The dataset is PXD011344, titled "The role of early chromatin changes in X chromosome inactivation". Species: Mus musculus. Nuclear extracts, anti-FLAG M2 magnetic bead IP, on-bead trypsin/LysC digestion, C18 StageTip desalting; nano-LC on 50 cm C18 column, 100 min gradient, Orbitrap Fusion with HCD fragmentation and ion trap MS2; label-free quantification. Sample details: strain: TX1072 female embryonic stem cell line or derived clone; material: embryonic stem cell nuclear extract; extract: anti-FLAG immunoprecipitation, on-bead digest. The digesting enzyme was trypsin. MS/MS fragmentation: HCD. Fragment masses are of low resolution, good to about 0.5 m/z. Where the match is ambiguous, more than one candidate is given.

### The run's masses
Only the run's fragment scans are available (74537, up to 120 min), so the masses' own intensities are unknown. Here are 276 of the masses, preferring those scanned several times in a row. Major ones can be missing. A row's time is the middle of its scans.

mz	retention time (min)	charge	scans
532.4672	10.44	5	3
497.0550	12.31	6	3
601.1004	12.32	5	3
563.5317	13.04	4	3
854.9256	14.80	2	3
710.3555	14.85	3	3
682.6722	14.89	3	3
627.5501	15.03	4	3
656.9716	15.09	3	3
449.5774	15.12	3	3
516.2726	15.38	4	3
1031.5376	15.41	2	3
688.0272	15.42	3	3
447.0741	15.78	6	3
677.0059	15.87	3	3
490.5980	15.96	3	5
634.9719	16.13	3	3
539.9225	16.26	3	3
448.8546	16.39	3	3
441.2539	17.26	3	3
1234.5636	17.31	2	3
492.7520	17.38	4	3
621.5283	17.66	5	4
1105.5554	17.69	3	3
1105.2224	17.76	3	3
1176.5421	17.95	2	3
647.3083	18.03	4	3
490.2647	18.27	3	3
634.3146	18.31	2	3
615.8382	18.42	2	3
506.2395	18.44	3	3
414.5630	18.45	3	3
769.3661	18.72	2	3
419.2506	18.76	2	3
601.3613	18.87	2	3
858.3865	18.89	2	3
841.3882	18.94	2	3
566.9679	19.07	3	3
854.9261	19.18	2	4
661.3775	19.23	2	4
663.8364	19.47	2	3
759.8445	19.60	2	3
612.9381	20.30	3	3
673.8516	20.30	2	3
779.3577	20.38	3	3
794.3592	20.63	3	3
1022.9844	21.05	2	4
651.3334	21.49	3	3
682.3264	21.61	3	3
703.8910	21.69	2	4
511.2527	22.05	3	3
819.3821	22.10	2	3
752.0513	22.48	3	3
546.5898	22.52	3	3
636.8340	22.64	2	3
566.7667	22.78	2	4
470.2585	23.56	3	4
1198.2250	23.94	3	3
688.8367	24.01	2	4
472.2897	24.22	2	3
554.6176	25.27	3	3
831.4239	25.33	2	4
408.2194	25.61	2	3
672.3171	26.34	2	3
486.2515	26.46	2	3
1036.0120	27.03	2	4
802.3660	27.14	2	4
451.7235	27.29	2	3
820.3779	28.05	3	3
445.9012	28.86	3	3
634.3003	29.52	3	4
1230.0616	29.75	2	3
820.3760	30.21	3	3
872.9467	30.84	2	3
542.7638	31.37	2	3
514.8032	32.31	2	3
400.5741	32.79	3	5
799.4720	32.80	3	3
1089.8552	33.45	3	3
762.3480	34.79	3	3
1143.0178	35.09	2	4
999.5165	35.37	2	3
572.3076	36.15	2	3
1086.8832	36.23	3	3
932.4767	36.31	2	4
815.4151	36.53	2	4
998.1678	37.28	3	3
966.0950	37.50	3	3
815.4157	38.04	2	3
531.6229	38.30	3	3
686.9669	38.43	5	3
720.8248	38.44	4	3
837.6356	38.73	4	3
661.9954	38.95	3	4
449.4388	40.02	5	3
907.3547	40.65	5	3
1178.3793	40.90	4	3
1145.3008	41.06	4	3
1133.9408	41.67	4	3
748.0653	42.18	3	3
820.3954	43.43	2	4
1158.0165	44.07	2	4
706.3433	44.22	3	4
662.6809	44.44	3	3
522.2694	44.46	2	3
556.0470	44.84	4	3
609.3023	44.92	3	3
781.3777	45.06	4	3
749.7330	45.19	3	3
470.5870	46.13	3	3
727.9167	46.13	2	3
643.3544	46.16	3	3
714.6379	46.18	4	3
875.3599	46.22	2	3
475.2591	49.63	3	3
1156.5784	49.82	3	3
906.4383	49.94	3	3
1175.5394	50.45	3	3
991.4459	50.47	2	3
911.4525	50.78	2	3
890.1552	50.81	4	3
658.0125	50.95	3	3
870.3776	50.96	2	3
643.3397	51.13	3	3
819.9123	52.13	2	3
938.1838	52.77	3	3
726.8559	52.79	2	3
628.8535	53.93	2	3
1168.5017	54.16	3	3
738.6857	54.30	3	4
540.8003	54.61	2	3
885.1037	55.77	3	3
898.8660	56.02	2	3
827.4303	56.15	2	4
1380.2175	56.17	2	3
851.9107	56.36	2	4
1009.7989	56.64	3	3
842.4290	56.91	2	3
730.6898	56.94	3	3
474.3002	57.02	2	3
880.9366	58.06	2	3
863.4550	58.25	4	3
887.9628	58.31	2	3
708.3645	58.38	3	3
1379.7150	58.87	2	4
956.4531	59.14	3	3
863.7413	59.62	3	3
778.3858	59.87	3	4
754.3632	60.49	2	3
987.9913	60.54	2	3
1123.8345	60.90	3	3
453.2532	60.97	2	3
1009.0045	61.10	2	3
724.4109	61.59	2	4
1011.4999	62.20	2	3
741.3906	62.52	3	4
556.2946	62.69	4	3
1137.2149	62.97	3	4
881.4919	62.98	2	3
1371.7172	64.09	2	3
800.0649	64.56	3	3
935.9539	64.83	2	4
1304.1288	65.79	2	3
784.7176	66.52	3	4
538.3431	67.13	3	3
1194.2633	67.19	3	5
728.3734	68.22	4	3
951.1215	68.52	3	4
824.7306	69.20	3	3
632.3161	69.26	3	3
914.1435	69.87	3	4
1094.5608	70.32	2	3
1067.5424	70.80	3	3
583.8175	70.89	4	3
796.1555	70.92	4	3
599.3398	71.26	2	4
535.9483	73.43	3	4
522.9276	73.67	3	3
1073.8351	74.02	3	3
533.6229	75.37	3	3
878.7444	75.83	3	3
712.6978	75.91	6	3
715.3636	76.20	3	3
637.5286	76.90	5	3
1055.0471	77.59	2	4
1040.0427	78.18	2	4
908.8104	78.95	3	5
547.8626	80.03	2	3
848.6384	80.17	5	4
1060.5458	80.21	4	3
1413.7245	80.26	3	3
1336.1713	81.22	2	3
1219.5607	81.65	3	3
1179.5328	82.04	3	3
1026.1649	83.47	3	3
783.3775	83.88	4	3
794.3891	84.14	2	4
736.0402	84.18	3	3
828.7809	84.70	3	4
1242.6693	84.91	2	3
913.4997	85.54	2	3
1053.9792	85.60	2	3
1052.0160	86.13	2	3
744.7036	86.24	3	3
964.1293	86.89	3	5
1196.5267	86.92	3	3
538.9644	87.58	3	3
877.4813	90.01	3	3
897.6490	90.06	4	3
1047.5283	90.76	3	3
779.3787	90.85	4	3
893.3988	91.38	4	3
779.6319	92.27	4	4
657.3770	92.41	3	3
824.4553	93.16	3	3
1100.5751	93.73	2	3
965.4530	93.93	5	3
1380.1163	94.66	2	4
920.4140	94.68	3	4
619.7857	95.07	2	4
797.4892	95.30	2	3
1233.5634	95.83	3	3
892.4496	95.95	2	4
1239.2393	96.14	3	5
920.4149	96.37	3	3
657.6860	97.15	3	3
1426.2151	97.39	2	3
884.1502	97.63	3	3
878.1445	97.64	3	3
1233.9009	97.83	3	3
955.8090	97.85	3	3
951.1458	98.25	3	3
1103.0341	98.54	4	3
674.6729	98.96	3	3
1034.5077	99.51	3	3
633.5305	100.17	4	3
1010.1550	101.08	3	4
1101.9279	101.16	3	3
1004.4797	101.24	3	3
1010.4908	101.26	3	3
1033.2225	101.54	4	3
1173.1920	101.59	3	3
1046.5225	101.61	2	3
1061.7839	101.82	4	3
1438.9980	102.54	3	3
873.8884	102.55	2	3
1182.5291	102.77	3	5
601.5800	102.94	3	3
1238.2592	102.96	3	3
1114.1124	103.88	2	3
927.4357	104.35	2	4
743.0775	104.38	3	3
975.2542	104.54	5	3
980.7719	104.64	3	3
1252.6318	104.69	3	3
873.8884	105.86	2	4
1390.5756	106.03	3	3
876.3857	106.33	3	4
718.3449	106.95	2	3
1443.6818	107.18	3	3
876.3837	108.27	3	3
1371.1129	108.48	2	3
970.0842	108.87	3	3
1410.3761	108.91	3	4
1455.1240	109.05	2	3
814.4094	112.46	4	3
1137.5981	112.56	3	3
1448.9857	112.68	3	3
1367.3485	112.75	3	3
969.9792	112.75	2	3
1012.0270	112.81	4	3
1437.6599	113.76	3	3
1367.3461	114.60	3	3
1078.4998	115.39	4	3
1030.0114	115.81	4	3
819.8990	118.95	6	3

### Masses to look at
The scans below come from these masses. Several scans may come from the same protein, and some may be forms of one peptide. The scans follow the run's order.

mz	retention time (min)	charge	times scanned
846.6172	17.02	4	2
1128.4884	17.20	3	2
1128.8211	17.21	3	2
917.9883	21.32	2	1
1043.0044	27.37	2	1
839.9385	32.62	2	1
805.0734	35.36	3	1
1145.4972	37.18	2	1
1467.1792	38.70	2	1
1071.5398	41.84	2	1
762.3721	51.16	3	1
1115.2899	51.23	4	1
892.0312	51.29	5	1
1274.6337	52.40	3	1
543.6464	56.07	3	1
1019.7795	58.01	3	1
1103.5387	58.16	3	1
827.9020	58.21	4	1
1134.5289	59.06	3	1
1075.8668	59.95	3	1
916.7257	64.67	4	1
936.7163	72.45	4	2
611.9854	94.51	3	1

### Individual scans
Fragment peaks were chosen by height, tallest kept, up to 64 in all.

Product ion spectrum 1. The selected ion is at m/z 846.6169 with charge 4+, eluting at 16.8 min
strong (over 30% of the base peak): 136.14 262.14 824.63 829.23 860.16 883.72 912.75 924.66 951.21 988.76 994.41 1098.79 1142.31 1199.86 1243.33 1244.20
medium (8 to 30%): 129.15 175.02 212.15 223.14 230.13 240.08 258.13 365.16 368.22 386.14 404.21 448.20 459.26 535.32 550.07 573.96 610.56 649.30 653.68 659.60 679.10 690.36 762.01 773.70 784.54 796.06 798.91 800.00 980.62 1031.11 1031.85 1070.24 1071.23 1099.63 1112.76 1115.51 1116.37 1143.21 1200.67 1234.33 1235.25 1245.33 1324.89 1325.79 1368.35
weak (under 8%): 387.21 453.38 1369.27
Sequence: SSTQMNSYSDSGYQEAGSFHNSQTVNKADSR
Est. probability: 99%
Close rivals: nothing close
Marked peaks: 136.14 [immonium Y], 175.02 [b2 or y1], 258.13 [b3-H2O], 262.14 [y2], 386.14 [b4-H2O], 404.21 [b4], 448.20 [y4], 535.32 [b5], 550.07 [y15^3], 573.96 [y16^3], 610.56 [y11^2], 649.30 [b6], 659.60 [y18^3], 679.10 [y12^2], 690.36 [y6], 762.01 [y21^3], 796.06 [y14^2], 824.63 [y15^2], 829.23 [y23^3], 860.16 [y16^2], 883.72 [y24^3], 912.75 [y25^3], 924.66 [y17^2], 988.76 [y18^2], 994.41 [y27^3], 1070.24 [y19^2], 1098.79 [y20^2], 1142.31 [y21^2], 1199.86 [y22^2], 1243.33 [y23^2], 1324.89 [y24^2], 1368.35 [y25^2]

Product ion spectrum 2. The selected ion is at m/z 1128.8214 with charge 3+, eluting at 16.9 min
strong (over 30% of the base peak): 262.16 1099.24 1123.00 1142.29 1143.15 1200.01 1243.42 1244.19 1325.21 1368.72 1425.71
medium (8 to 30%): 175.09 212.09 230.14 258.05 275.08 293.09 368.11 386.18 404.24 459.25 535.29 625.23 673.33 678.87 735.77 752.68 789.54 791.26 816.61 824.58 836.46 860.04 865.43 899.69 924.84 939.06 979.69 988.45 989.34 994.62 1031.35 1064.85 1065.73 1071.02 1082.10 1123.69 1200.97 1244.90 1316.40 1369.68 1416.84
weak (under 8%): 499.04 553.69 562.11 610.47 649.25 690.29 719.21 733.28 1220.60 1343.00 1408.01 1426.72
Sequence: SSTQMNSYSDSGYQEAGSFHNSQ[+0.9840]TVNKADSR
Est. probability: 35%
Close rivals: SSTQMNSYSDSGYQEAGSFHN[+0.9840]SQTVNKADSR (confidence 25%); SSTQMNSYSDSGYQ[+0.9840]EAGSFHNSQTVNKADSR (confidence 20%)
Marked peaks under the best match: 175.09 [y1 or b2], 258.05 [b3-H2O], 262.16 [y2], 386.18 [b4-H2O], 404.24 [b4], 535.29 [b5], 553.69 [y10^2], 649.25 [b6], 673.33 [y6-NH3], 690.29 [y6], 719.21 [b7-NH3], 733.28 [y20^3], 789.54 [y7], 824.58 [b15-H2O^2 or y15^2], 860.04 [b16-H2O^2], 924.84 [y17^2], 989.34 [y18^2], 994.62 [y27^3], 1099.24 [y20^2], 1123.00 [precursor-H2O^3], 1142.29 [y21^2], 1200.01 [y22^2], 1220.60 [y11], 1243.42 [y23^2], 1325.21 [y24^2], 1368.72 [y25^2], 1416.84 [y26-H2O^2], 1425.71 [y26^2]

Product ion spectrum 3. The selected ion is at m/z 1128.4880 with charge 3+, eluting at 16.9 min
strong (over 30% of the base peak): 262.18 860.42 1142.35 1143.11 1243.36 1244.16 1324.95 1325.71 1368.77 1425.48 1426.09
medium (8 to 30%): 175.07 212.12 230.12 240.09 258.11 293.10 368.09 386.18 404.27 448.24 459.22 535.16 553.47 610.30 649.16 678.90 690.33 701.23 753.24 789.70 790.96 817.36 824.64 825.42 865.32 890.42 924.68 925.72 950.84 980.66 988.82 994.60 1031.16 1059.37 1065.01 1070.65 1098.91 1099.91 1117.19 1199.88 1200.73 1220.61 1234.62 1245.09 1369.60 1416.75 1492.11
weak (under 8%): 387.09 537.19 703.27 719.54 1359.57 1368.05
Same neutral mass as scan 1, in a different charge state and at about the same time. The peaks in common include that scan's y15^2, y17^2, y20^2, y21^2, y22^2, y23^2, y24^2 and y25^2.
Sequence: SSTQMNSYSDSGYQEAGSFHNSQTVNKADSR
Est. probability: 99%
Close rivals: nothing close
Marked peaks: 175.07 [y1 or b2], 258.11 [b3-H2O], 262.18 [y2], 386.18 [b4-H2O], 404.27 [b4], 448.24 [y4], 535.16 [b5], 553.47 [y10^2], 610.30 [y11^2], 649.16 [b6], 678.90 [y12^2], 690.33 [y6], 824.64 [y15^2], 890.42 [y8], 924.68 [y17^2], 1098.91 [y20^2], 1142.35 [y21^2], 1199.88 [y22^2], 1243.36 [y23^2], 1324.95 [y24^2], 1368.05 [y25^2], 1425.48 [y26^2]

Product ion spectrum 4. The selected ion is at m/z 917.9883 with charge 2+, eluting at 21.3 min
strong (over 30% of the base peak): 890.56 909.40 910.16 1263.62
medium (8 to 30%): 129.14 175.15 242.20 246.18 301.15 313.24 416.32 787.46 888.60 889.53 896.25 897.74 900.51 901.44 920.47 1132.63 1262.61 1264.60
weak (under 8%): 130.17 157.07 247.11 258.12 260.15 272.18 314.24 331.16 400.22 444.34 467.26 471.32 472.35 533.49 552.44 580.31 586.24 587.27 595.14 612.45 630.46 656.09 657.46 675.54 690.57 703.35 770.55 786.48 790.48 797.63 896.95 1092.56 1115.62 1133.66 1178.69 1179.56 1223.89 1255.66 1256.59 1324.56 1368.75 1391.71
Sequence: no peptide assigned

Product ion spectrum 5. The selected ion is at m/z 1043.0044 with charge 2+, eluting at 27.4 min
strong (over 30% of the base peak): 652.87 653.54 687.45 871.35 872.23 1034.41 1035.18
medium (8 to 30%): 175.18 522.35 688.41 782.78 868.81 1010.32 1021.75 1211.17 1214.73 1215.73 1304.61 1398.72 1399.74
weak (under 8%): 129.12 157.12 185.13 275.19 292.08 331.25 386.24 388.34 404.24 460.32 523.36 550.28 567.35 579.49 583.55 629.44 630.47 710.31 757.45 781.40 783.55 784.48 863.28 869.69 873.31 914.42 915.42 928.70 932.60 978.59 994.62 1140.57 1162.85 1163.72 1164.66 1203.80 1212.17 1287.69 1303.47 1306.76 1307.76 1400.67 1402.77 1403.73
Sequence: STTNYVDFYSTKRPSYR
Est. probability: 99%
Close rivals: nothing close
Marked peaks: 157.12 [y1-H2O], 175.18 [y1], 386.24 [b4-H2O], 404.24 [b4], 522.35 [y4], 523.36 [y4+i], 550.28 [b5-NH3], 567.35 [b5], 579.49 [y9^2], 652.87 [y10^2], 781.40 [b7], 782.78 [b13^2], 994.62 [y8], 1034.41 [precursor-H2O^2], 1140.57 [y9-NH3], 1287.69 [y10-NH3], 1304.61 [y10], 1402.77 [y11-NH3], 1403.73 [y11-NH3+i]

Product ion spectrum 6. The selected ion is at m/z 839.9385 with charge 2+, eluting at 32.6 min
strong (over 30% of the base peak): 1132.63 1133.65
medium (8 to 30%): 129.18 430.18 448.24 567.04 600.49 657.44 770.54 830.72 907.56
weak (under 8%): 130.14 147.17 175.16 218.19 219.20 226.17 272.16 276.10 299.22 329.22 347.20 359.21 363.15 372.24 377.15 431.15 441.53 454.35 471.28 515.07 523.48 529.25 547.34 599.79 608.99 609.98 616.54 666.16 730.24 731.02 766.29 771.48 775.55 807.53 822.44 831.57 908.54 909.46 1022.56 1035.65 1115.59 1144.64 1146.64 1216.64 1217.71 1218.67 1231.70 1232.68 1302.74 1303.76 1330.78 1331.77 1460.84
Sequence: SGMTAVPQHLGPSLQR
Est. probability: 95%
Close rivals: nothing close
Marked peaks: 175.16 [y1], 276.10 [b3], 359.21 [b4-H2O], 377.15 [b4], 430.18 [b5-H2O], 431.15 [b5-H2O+i], 448.24 [b5], 454.35 [y8^2], 529.25 [b6-H2O], 547.34 [b6], 567.04 [y10^2], 600.49 [y5], 657.44 [y6], 770.54 [y7], 771.48 [y7+i], 830.72 [precursor-H2O^2], 907.56 [y8], 908.54 [y8+i], 909.46 [b9], 1022.56 [b10], 1035.65 [y9], 1115.59 [y10-NH3], 1132.63 [y10], 1133.65 [y10+i], 1231.70 [y11], 1232.68 [y11+i], 1302.74 [y12], 1303.76 [y12+i]

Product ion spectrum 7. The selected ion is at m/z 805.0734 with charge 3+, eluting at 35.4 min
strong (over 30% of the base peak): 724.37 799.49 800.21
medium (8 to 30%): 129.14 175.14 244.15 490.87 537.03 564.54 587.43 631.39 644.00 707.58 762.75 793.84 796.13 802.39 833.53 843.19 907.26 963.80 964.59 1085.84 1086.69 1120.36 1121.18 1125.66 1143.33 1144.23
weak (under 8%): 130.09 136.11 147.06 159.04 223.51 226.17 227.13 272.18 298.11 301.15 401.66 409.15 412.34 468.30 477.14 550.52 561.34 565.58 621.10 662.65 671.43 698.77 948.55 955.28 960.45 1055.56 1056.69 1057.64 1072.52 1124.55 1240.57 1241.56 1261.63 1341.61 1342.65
Sequence: KDGWNQNHFITPVSTLERDR
Est. probability: 99%
Close rivals: nothing close
Marked peaks: 159.04 [immonium W], 175.14 [y1], 226.17 [b2-H2O], 244.15 [b2], 272.18 [y2-H2O], 301.15 [b3], 490.87 [b8^2], 537.03 [y9^2], 564.54 [b9^2], 587.43 [y10^2], 621.10 [b10^2], 644.00 [y11^2], 724.37 [y18^3], 762.75 [y19^3], 799.49 [precursor-H2O^3], 843.19 [y14^2], 907.26 [y15^2], 963.80 [y16^2], 1055.56 [y9-NH3], 1072.52 [y9], 1085.84 [y18^2], 1120.36 [b19^2], 1143.33 [y19^2], 1240.57 [b10], 1241.56 [b10+i], 1341.61 [b11], 1342.65 [b11+i]

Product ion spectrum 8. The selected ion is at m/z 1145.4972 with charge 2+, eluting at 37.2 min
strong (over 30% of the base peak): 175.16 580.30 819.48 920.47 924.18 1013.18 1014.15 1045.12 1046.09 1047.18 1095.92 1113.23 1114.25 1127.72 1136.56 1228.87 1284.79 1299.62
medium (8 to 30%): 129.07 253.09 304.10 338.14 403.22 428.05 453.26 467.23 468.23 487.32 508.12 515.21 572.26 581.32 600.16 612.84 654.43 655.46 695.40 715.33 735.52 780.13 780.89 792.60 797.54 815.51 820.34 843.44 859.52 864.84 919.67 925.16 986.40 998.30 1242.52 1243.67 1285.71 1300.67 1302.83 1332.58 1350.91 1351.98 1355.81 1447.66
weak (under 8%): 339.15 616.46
Sequence: TVHDM[+15.9949]DQFGQQQYDIYER selected as M+1
Est. probability: 98%
Close rivals: nothing close
Marked peaks: 175.16 [y1], 304.10 [y2], 338.14 [b3], 453.26 [b4], 467.23 [y3], 572.26 [a5], 580.30 [y4], 581.32 [y4+i], 600.16 [b5], 695.40 [y5], 715.33 [b6], 843.44 [b7], 986.40 [y7], 1045.12 [y16^2], 1242.52 [y9], 1299.62 [y10], 1300.67 [y10+i]

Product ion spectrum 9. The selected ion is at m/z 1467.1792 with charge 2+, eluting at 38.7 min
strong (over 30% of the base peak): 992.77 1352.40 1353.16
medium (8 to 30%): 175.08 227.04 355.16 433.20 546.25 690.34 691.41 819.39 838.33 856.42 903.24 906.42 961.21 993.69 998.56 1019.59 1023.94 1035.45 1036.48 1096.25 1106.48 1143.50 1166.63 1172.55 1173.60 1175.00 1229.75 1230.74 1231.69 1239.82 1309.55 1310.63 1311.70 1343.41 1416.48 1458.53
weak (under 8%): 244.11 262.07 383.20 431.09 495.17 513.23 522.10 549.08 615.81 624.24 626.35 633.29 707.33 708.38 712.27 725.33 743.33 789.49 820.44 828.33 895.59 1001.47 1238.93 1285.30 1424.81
Sequence: TEPEQGTLYSPEQTSLHESEGSLGNSR
Est. probability: 99%
Close rivals: nothing close
Marked peaks: 175.08 [y1], 244.11 [y2-H2O], 262.07 [y2], 433.20 [y4], 546.25 [y5], 624.24 [b6-H2O], 633.29 [y6], 690.34 [y7], 691.41 [y7+i], 725.33 [b7-H2O], 743.33 [b7], 819.39 [y8], 828.33 [a8], 838.33 [b8-H2O], 856.42 [b8], 906.42 [y9], 1001.47 [b9-H2O], 1019.59 [b9], 1035.45 [y10], 1036.48 [y10+i], 1096.25 [y20^2], 1106.48 [b10], 1172.55 [y11], 1173.60 [y11+i], 1175.00 [y22^2], 1352.40 [y25^2]

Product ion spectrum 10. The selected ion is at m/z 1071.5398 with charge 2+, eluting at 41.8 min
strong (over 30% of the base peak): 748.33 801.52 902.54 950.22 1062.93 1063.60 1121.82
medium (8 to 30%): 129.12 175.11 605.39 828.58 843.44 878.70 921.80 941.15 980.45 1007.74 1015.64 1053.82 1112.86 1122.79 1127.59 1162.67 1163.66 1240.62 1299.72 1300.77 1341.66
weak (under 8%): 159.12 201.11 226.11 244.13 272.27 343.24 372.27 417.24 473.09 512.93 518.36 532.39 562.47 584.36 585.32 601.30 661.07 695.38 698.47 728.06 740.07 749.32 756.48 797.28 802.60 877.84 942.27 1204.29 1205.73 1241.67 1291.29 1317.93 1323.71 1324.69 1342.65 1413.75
Relative to scan 7, this peptide measures about 271.13 Da lighter. The peaks in common include that scan's b2, b10, b11 and y1. Moved by the same mass, divided by the ion's charge: scan 7's y9 to 801.52 (y7 here), y16^2 to 828.58 (y14^2 here), y18^2 to 950.22 (y16^2 here), y19^2 to 1007.74 (y17^2 here).
Sequence: KDGWNQNHFITPVSTLER
Est. probability: 99%
Close rivals: nothing close
Marked peaks: 159.12 [immonium W], 175.11 [y1], 226.11 [b2-H2O], 244.13 [b2], 417.24 [y3], 518.36 [y4], 584.36 [b5-NH3], 585.32 [b5-NH3+i], 601.30 [b5], 605.39 [y5], 698.47 [y12-H2O^2], 801.52 [y7], 802.60 [y7+i], 828.58 [y14^2], 843.44 [b7], 902.54 [y8], 921.80 [y15^2], 941.15 [y16-H2O^2], 950.22 [y16^2], 980.45 [b8], 1007.74 [y17^2], 1015.64 [y9], 1062.93 [precursor-H2O^2], 1127.59 [b9], 1162.67 [y10], 1163.66 [y10+i], 1240.62 [b10], 1241.67 [b10+i], 1299.72 [y11], 1300.77 [y11+i], 1323.71 [b11-H2O], 1341.66 [b11], 1342.65 [b11+i], 1413.75 [y12]

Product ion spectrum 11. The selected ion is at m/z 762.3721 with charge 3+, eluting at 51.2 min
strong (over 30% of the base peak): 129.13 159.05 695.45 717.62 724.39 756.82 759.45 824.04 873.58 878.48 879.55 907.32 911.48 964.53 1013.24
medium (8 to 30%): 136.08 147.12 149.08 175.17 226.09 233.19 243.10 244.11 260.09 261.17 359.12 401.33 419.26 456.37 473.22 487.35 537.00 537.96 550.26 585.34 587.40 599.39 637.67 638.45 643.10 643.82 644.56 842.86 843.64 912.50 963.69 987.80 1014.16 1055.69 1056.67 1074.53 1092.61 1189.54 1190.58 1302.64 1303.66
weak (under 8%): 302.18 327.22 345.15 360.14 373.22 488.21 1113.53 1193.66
Against scan 7, the neutral mass is about 128.10 Da lighter. Shared peaks include that scan's y1, y9^2, y10^2, y11^2, y14^2, y15^2 and y18^3.
Sequence: DGWNQNHFITPVSTLERDR
Est. probability: 99%
Close rivals: nothing close
Marked peaks: 159.05 [immonium W], 175.17 [y1], 345.15 [y5^2], 359.12 [b3], 473.22 [b4], 537.00 [y9^2], 587.40 [y10^2], 643.10 [y16^3], 643.82 [y11^2], 717.62 [y12^2], 724.39 [y18^3], 756.82 [precursor-H2O^3], 842.86 [y14^2], 907.32 [y15^2], 911.48 [b16-H2O^2]

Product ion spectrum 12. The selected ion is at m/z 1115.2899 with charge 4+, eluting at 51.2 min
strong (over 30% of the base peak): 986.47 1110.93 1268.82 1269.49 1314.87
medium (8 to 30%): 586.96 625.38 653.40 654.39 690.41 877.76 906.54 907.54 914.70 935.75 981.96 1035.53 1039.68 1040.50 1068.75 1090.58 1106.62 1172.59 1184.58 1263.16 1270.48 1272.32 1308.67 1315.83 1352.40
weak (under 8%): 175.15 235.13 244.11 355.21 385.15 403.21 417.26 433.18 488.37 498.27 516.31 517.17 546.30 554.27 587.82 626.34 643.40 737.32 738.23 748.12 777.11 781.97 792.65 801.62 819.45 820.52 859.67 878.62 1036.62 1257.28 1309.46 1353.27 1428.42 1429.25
Sequence: VSDTIHPNNYLIRTEPEQGTLYSPEQTSLHESEGSLGNSR selected as M+2
Est. probability: 70%
Close rivals: VSDTIHPN[+0.9840]NYLIRTEPEQGTLYSPEQTSLHESEGSLGNSR selected as M+1 (confidence 10%); VSDTIHPNN[+0.9840]YLIRTEPEQGTLYSPEQTSLHESEGSLGNSR selected as M+1 (confidence 5%)
Marked peaks under the best match: 175.15 [y1], 244.11 [y2-H2O], 385.15 [b4-H2O], 403.21 [b4], 433.18 [y4], 488.37 [a5], 498.27 [b5-H2O], 516.31 [b5], 517.17 [b5+i], 546.30 [y5], 586.96 [y11^2], 625.38 [a6], 643.40 [y12^2], 653.40 [b6], 654.39 [b6+i], 690.41 [y7], 737.32 [y14^2], 819.45 [y8], 877.76 [b15^2], 906.54 [y9], 907.54 [y9+i], 914.70 [y17^2], 1035.53 [y10], 1036.62 [y10+i], 1039.68 [y19^2], 1172.59 [y11], 1184.58 [b31^3], 1268.82 [y34^3], 1269.49 [b34-H2O^3], 1352.40 [y25^2]

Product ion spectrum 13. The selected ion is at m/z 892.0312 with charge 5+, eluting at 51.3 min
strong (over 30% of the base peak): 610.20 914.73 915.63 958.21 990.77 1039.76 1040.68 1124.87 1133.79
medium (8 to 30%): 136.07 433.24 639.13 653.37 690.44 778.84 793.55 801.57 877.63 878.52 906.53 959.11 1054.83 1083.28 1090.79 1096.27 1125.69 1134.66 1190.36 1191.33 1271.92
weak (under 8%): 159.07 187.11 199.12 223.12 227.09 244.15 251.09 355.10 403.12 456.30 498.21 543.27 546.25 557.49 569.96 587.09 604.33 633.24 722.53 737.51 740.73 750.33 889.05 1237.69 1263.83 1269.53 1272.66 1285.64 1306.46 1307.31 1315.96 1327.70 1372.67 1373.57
Relative to scan 9, this peptide measures about 1522.78 Da heavier. Shared peaks include scan 9's y4, y5, y6, y7, y9 and y20^2.
Sequence: VSDTIHPNNYLIRTEPEQGTLYSPEQTSLHESEGSLGNSR
Est. probability: 99%
Close rivals: nothing close
Marked peaks: 136.07 [immonium Y], 159.07 [a2], 187.11 [b2], 244.15 [y2-H2O], 403.12 [b4], 433.24 [y4], 498.21 [b5-H2O], 546.25 [y5], 633.24 [y6], 653.37 [b6], 690.44 [y7], 737.51 [y14^2], 750.33 [b7], 801.57 [y15^2], 877.63 [b15^2], 906.53 [y9], 914.73 [y17^2], 958.21 [y18^2], 990.77 [b17^2], 1039.76 [y19^2], 1054.83 [b18^2], 1083.28 [b19^2], 1096.27 [y20^2], 1133.79 [b20^2], 1190.36 [b21^2], 1237.69 [b11-NH3], 1271.92 [b22^2], 1285.64 [y12], 1372.67 [y13], 1373.57 [y13+i]

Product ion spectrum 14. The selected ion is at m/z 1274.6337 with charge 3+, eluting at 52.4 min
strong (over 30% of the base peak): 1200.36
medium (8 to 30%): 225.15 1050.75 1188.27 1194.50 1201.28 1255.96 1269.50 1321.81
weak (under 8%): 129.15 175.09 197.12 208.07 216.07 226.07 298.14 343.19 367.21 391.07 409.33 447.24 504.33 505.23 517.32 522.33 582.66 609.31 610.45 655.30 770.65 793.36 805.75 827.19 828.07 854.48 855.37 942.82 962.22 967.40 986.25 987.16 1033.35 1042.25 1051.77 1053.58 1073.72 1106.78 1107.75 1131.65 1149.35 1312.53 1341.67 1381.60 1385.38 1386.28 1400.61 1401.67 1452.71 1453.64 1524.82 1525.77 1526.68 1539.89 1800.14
Sequence: SHPSLSTTNQQMSPIIQSGSSKPSPIYISSYSSPAR selected as M+1
Est. probability: 75%
Close rivals: nothing close
Marked peaks: 175.09 [y1], 197.12 [a2], 225.15 [b2], 343.19 [y3], 409.33 [b4], 504.33 [b5-H2O], 517.32 [y5], 522.33 [b5], 609.31 [b6], 827.19 [y15^2], 854.48 [y8], 855.37 [y8+i], 942.82 [y18^2], 967.40 [y9], 986.25 [y19^2], 1053.58 [b10], 1106.78 [y21^2], 1149.35 [b22^2], 1312.53 [b12], 1381.60 [b13-H2O], 1524.82 [y14]

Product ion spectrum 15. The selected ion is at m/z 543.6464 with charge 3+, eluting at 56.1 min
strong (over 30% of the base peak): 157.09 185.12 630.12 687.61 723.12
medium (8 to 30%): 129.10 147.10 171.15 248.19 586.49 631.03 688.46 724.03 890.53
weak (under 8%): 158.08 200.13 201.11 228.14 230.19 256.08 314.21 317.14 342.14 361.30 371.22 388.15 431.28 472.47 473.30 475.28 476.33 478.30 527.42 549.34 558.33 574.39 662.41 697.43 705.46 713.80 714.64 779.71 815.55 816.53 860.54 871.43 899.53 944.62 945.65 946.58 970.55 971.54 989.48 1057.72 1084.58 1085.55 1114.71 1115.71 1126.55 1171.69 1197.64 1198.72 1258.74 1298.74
Sequence: ALADSGGIEKLVNITK
Est. probability: 99%
Close rivals: nothing close
Marked peaks: 129.10 [y1-H2O], 147.10 [y1], 157.09 [a2], 185.12 [b2], 228.14 [a3], 230.19 [y2-H2O], 248.19 [y2], 256.08 [b3], 361.30 [y3], 371.22 [b4], 475.28 [y4], 476.33 [y4+i], 574.39 [y5], 586.49 [y11^2], 630.12 [y12^2], 687.61 [y13^2], 723.12 [y14^2], 779.71 [y15^2], 815.55 [y7], 944.62 [y8], 945.65 [y8+i], 1057.72 [y9], 1114.71 [y10], 1171.69 [y11], 1258.74 [y12]

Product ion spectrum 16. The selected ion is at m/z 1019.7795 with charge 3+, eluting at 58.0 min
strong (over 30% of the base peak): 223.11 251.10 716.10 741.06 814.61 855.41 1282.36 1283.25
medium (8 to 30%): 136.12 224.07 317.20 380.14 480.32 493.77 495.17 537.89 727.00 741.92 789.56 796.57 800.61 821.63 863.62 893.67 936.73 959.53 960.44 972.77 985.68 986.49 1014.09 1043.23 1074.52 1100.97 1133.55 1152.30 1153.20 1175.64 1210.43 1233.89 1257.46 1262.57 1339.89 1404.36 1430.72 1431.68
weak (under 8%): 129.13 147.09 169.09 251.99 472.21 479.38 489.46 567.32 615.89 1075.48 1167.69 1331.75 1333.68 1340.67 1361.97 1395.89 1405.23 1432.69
Sequence: SYEDPYCDDRVHFPASTDYSTQYGLK
Est. probability: 99%
Close rivals: nothing close
Marked peaks: 129.13 [y1-H2O], 136.12 [immonium Y], 147.09 [y1], 223.11 [a2], 251.10 [b2], 317.20 [y3], 380.14 [b3], 480.32 [y4], 495.17 [b4], 716.10 [y13^2], 741.06 [b12^2], 789.56 [y14^2], 796.57 [y7], 814.61 [b13^2], 855.41 [y22^3], 893.67 [y23^3], 936.73 [y24^3], 959.53 [y8], 960.44 [y8+i], 985.68 [y17^2], 1014.09 [precursor-H2O^3], 1043.23 [y18^2], 1074.52 [y9], 1075.48 [y9+i], 1100.97 [y19^2], 1152.30 [y20^2], 1175.64 [y10], 1233.89 [y21^2], 1262.57 [y11], 1282.36 [y22^2], 1333.68 [y12], 1339.89 [y23^2], 1361.97 [b23-H2O^2], 1404.36 [y24^2], 1430.72 [y13], 1431.68 [y13+i]

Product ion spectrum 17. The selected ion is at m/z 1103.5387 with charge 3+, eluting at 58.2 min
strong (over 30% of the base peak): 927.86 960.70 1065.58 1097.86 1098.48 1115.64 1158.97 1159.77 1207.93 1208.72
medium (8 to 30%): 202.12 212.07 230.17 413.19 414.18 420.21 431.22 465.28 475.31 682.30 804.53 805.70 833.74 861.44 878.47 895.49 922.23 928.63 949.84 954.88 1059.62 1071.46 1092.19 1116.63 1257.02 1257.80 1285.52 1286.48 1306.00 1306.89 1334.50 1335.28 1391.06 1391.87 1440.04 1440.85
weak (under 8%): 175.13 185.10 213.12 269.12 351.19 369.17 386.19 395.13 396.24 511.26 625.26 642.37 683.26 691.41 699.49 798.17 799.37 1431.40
Sequence: QTSNPNGPVPQYQTTTRVGS[+79.9663]PLTLTDAQTR
Est. probability: 60%
Close rivals: QTSNPNGPVPQY[+79.9663]QTTTRVGSPLTLTDAQTR (confidence 15%); QTSNPNGPVPQYQTTTRVGSPLT[+79.9663]LTDAQTR (confidence 5%); QTSNPNGPVPQYQTTT[+79.9663]RVGSPLTLTDAQTR (confidence 5%)
Marked peaks under the best match: 175.13 [y1], 202.12 [a2], 212.07 [b2-H2O], 230.17 [b2], 386.19 [y3-H2O], 413.19 [b4-H2O], 431.22 [b4], 475.31 [y4], 511.26 [b5-NH3], 625.26 [b6-NH3], 642.37 [b6], 682.30 [b7-NH3], 683.26 [b7-NH3+i], 691.41 [y6], 699.49 [b7], 804.53 [y7], 805.70 [y21^3], 878.47 [b9-NH3], 895.49 [b9], 927.86 [y25^3 or y26-H3PO4^3], 949.84 [y17^2], 1115.64 [y10], 1116.63 [y10+i], 1158.97 [y20^2], 1207.93 [y21^2], 1257.02 [y22^2 or y23-H3PO4^2], 1285.52 [y24-H3PO4^2], 1306.00 [y23^2], 1334.50 [y24^2], 1391.06 [y25^2 or y26-H3PO4^2], 1440.04 [y26^2]

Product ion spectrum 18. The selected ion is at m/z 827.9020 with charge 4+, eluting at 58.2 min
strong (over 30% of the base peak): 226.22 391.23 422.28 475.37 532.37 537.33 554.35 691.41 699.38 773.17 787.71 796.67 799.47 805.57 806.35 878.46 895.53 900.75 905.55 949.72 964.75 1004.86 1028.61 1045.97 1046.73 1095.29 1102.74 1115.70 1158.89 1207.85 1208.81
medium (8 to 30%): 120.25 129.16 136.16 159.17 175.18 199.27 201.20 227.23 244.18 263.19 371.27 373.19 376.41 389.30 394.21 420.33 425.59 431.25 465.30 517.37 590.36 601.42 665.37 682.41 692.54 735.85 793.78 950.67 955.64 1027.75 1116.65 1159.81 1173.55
Sequence: QTSNPNGPVPQYQTTTRVGS[+79.9663]PLTLTDAQTR
Est. probability: 75%
Close rivals: QTSNPNGPVPQYQTTT[+79.9663]RVGSPLTLTDAQTR (confidence 10%)
Marked peaks under the best match: 136.16 [immonium Y], 159.17 [b3^2], 175.18 [y1], 431.25 [b4], 475.37 [y4], 590.36 [y5], 682.41 [b7-NH3], 691.41 [y6], 692.54 [y6+i], 699.38 [b7], 805.57 [y21^3], 878.46 [b9-NH3], 895.53 [b9], 900.75 [y17-H3PO4^2], 905.55 [y8], 949.72 [y17^2], 964.75 [y18-H3PO4^2], 1095.29 [y19^2], 1115.70 [y10], 1116.65 [y10+i], 1158.89 [y21-H3PO4^2 or y20^2], 1207.85 [y21^2]

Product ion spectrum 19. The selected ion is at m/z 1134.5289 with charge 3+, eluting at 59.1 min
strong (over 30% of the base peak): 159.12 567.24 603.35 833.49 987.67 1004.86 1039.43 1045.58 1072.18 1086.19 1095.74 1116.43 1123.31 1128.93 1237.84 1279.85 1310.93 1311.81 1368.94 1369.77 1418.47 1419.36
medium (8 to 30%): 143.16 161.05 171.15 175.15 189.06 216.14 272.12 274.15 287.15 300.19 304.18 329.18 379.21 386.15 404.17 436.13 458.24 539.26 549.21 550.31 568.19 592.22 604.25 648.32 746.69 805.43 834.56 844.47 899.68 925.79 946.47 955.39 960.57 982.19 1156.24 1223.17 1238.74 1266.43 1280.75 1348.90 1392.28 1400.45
Against scan 5, this peptide measures about 1316.57 Da heavier. Recurring here: that scan's b4 and b5. Moved by the same mass, divided by the ion's charge: scan 5's y9^2 to 1237.84 (y21^2 here), y10^2 to 1310.93 (y22^2 here).
Sequence: STTNYVDFYSTKRPSYRAEQYPGSPDSWV
Est. probability: 90%
Close rivals: nothing close
Marked peaks: 159.12 [immonium W], 161.05 [a2], 171.15 [b2-H2O], 189.06 [b2], 272.12 [b3-H2O], 304.18 [y2], 386.15 [b4-H2O], 404.17 [b4], 539.26 [a5], 549.21 [b5-H2O], 550.31 [b5-NH3], 567.24 [b5], 568.19 [b5+i], 603.35 [y5], 604.25 [y5+i], 648.32 [b6-H2O], 746.69 [y13^2], 844.47 [y8], 1004.86 [b26^3], 1072.18 [y27^3], 1095.74 [b28^3], 1128.93 [precursor-H2O^3], 1156.24 [y20^2], 1237.84 [y21^2], 1279.85 [b21^2], 1310.93 [y22^2], 1368.94 [y23^2], 1400.45 [b24^2], 1418.47 [y24^2]

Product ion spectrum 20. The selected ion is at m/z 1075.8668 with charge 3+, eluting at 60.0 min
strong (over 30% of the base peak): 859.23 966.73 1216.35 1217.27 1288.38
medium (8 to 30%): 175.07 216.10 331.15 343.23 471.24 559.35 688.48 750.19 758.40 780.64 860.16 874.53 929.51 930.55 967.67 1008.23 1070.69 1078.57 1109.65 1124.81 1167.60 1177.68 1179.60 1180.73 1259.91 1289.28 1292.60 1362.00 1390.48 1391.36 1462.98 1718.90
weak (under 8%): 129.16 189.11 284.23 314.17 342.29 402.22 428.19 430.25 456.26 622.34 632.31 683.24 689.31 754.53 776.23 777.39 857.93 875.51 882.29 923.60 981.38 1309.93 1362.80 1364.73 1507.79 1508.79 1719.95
Sequence: TSLGSGFGSPSVTDSRPLNPSAYSSSTLPAQR selected as M+1
Est. probability: 85%
Close rivals: nothing close
Marked peaks: 175.07 [y1], 189.11 [b2], 284.23 [b3-H2O], 331.15 [a4], 343.23 [y6^2], 428.19 [b5-H2O], 430.25 [y8^2], 471.24 [y4], 622.34 [a7], 632.31 [b7-H2O], 754.53 [y7-H2O], 776.23 [b9-H2O], 859.23 [y8 or y25^3], 929.51 [y9-NH3], 966.73 [y18^2], 1109.65 [y10], 1167.60 [y22^2], 1216.35 [y23^2], 1259.91 [y24^2], 1288.38 [y25^2], 1362.00 [y26^2], 1364.73 [y13], 1390.48 [y27^2]

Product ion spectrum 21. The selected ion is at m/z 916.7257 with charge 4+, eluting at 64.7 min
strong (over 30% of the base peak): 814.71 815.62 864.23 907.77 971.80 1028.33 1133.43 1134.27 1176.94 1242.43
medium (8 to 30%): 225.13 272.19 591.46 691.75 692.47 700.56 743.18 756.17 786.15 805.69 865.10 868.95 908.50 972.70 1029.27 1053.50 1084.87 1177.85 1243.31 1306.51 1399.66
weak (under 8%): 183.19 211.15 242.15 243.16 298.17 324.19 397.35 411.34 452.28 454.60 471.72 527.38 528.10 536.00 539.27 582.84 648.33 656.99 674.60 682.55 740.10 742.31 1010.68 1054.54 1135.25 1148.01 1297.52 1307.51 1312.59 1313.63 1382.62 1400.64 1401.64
Sequence: SHPSLSTTNQQMSPIIQSVGSTSSSPALLGIREPR
Est. probability: 99%
Close rivals: nothing close
Marked peaks: 225.13 [b2], 272.19 [y2], 527.38 [b10^2], 539.27 [y4-H2O], 591.46 [b11^2], 656.99 [b12^2], 700.56 [b13^2], 756.17 [y22^3], 786.15 [y15^2], 805.69 [b15^2], 814.71 [y16^2], 864.23 [y17^2], 907.77 [y18^2], 908.50 [b9-NH3], 971.80 [y19^2], 1028.33 [y20^2], 1053.50 [b10], 1054.54 [b10+i], 1084.87 [y21^2], 1133.43 [y22^2], 1176.94 [y23^2], 1242.43 [y24^2], 1306.51 [y25^2], 1312.59 [b12], 1313.63 [b12+i], 1399.66 [b13], 1400.64 [b13+i]

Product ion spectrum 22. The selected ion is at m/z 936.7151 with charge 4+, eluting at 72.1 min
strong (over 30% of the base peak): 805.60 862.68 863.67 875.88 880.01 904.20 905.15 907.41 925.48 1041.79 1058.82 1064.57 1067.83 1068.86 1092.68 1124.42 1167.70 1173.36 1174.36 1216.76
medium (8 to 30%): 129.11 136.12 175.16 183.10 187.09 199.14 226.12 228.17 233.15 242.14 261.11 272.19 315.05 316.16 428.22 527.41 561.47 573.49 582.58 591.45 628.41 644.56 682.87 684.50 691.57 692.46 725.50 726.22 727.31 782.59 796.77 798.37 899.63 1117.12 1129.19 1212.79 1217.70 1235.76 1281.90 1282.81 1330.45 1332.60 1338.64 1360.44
Against scan 21, this peptide measures about 79.96 Da heavier. Recurring here: scan 21's b10^2, b11^2 and y2. Shifted by that mass, divided by the ion's charge: that scan's y17^2 to 904.20, y20^2 to 1067.83, y22^2 to 1173.36, y23^2 to 1216.76.
Sequence: SHPSLSTTNQQMSPIIQSVGSTSSS[+79.9663]PALLGIREPR
Est. probability: 60%
Close rivals: SHPSLSTTNQQMSPIIQSVGSTSS[+79.9663]SPALLGIREPR (confidence 10%); SHPSLSTTNQQMSPIIQS[+79.9663]VGSTSSSPALLGIREPR (confidence 10%); SHPSLSTTNQQMSPIIQSVGSTS[+79.9663]SSPALLGIREPR (confidence 10%)
Marked peaks under the best match: 175.16 [y1], 272.19 [y2], 527.41 [b10^2], 561.47 [y10^2], 591.45 [b11^2], 682.87 [y13-H3PO4^2], 692.46 [b7-H2O], 782.59 [y14^2 or y22^3], 805.60 [b15^2 or y16-H3PO4^2], 904.20 [y17^2], 907.41 [b9-H2O], 925.48 [b9], 1067.83 [y20^2], 1124.42 [y21^2 or y22-H3PO4^2], 1167.70 [y23-H3PO4^2], 1173.36 [y22^2], 1216.76 [y23^2]

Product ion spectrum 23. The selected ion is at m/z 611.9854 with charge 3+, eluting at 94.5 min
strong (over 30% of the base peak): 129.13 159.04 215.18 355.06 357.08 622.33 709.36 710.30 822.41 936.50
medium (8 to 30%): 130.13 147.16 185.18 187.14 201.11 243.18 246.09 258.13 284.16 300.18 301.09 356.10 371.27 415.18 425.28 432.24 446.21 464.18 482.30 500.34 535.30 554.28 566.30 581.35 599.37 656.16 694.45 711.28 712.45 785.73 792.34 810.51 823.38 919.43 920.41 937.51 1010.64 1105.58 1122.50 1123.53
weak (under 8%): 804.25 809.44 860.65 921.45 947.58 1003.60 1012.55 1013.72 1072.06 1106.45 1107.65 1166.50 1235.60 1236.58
Sequence: ELVTGVLWNLSSCDAVK
Est. probability: 99%
Close rivals: nothing close
Marked peaks: 129.13 [y1-H2O], 147.16 [y1], 159.04 [immonium W], 215.18 [a2], 243.18 [b2], 246.09 [y2], 300.18 [y3-NH3 or b6^2], 355.06 [y7^2], 425.28 [b4-H2O], 432.24 [y4], 482.30 [b5-H2O], 500.34 [b5], 535.30 [y5], 581.35 [b6-H2O], 599.37 [b6], 622.33 [y6], 694.45 [b7-H2O], 709.36 [y7], 710.30 [y7+i], 712.45 [b7], 822.41 [y8], 823.38 [y8+i], 919.43 [y9-NH3], 920.41 [y9-NH3+i], 936.50 [y9], 937.51 [y9+i], 1012.55 [b9], 1105.58 [y10-NH3], 1106.45 [y10-NH3+i], 1122.50 [y10], 1123.53 [y10+i], 1235.60 [y11]

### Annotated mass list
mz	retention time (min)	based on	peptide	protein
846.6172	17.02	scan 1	SSTQMNSYSDSGYQEAGSFHNSQTVNKADSR	Pkp4
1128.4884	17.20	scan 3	SSTQMNSYSDSGYQEAGSFHNSQTVNKADSR	Pkp4
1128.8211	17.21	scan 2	SSTQMNSYSDSGYQEAGSFHNSQ[+0.9840]TVNKADSR (only a guess)	Pkp4, if the peptide is right
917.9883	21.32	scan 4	unassigned	-
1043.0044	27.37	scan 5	STTNYVDFYSTKRPSYR	Pkp4
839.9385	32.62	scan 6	SGMTAVPQHLGPSLQR	Pkp4
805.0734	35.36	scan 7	KDGWNQNHFITPVSTLERDR	Pkp4
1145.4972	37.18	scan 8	TVHDM[+15.9949]DQFGQQQYDIYER selected as M+1	Pkp4
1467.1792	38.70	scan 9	TEPEQGTLYSPEQTSLHESEGSLGNSR	Pkp4
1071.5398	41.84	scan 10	KDGWNQNHFITPVSTLER	Pkp4
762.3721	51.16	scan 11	DGWNQNHFITPVSTLERDR	Pkp4
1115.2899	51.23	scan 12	VSDTIHPNNYLIRTEPEQGTLYSPEQTSLHESEGSLGNSR selected as M+2 (uncertain)	Pkp4
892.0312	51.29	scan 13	VSDTIHPNNYLIRTEPEQGTLYSPEQTSLHESEGSLGNSR	Pkp4
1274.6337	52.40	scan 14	SHPSLSTTNQQMSPIIQSGSSKPSPIYISSYSSPAR selected as M+1 (uncertain)	a variant or close relative of Pkp4, if the peptide is right
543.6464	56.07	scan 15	ALADSGGIEKLVNITK	Pkp4
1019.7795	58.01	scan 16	SYEDPYCDDRVHFPASTDYSTQYGLK	Pkp4
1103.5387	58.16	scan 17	QTSNPNGPVPQYQTTTRVGS[+79.9663]PLTLTDAQTR (site uncertain)	Pkp4
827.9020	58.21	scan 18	QTSNPNGPVPQYQTTTRVGS[+79.9663]PLTLTDAQTR (site uncertain)	Pkp4
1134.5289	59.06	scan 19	STTNYVDFYSTKRPSYRAEQYPGSPDSWV	Pkp4
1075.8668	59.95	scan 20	TSLGSGFGSPSVTDSRPLNPSAYSSSTLPAQR selected as M+1	Pkp4
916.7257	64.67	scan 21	SHPSLSTTNQQMSPIIQSVGSTSSSPALLGIREPR	Pkp4
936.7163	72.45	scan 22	SHPSLSTTNQQMSPIIQSVGSTSSS[+79.9663]PALLGIREPR (site uncertain)	Pkp4
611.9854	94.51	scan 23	ELVTGVLWNLSSCDAVK	Pkp4

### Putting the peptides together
- Scans 1, 3, 5, 6, 7, 8, 9, 10, 11, 12, 13, 15, 16, 17, 18, 19, 20, 21, 22 and 23: 16 peptides of Plakophilin-4 (Pkp4, Q68FH0). These scans cover residues 105-175, 238-269, 294-323, 340-373, 632-648, 954-969, 1002-1021, 1024-1058 and 1136-1190 of its 1190 residues. Scans 2 and 14 may belong here too.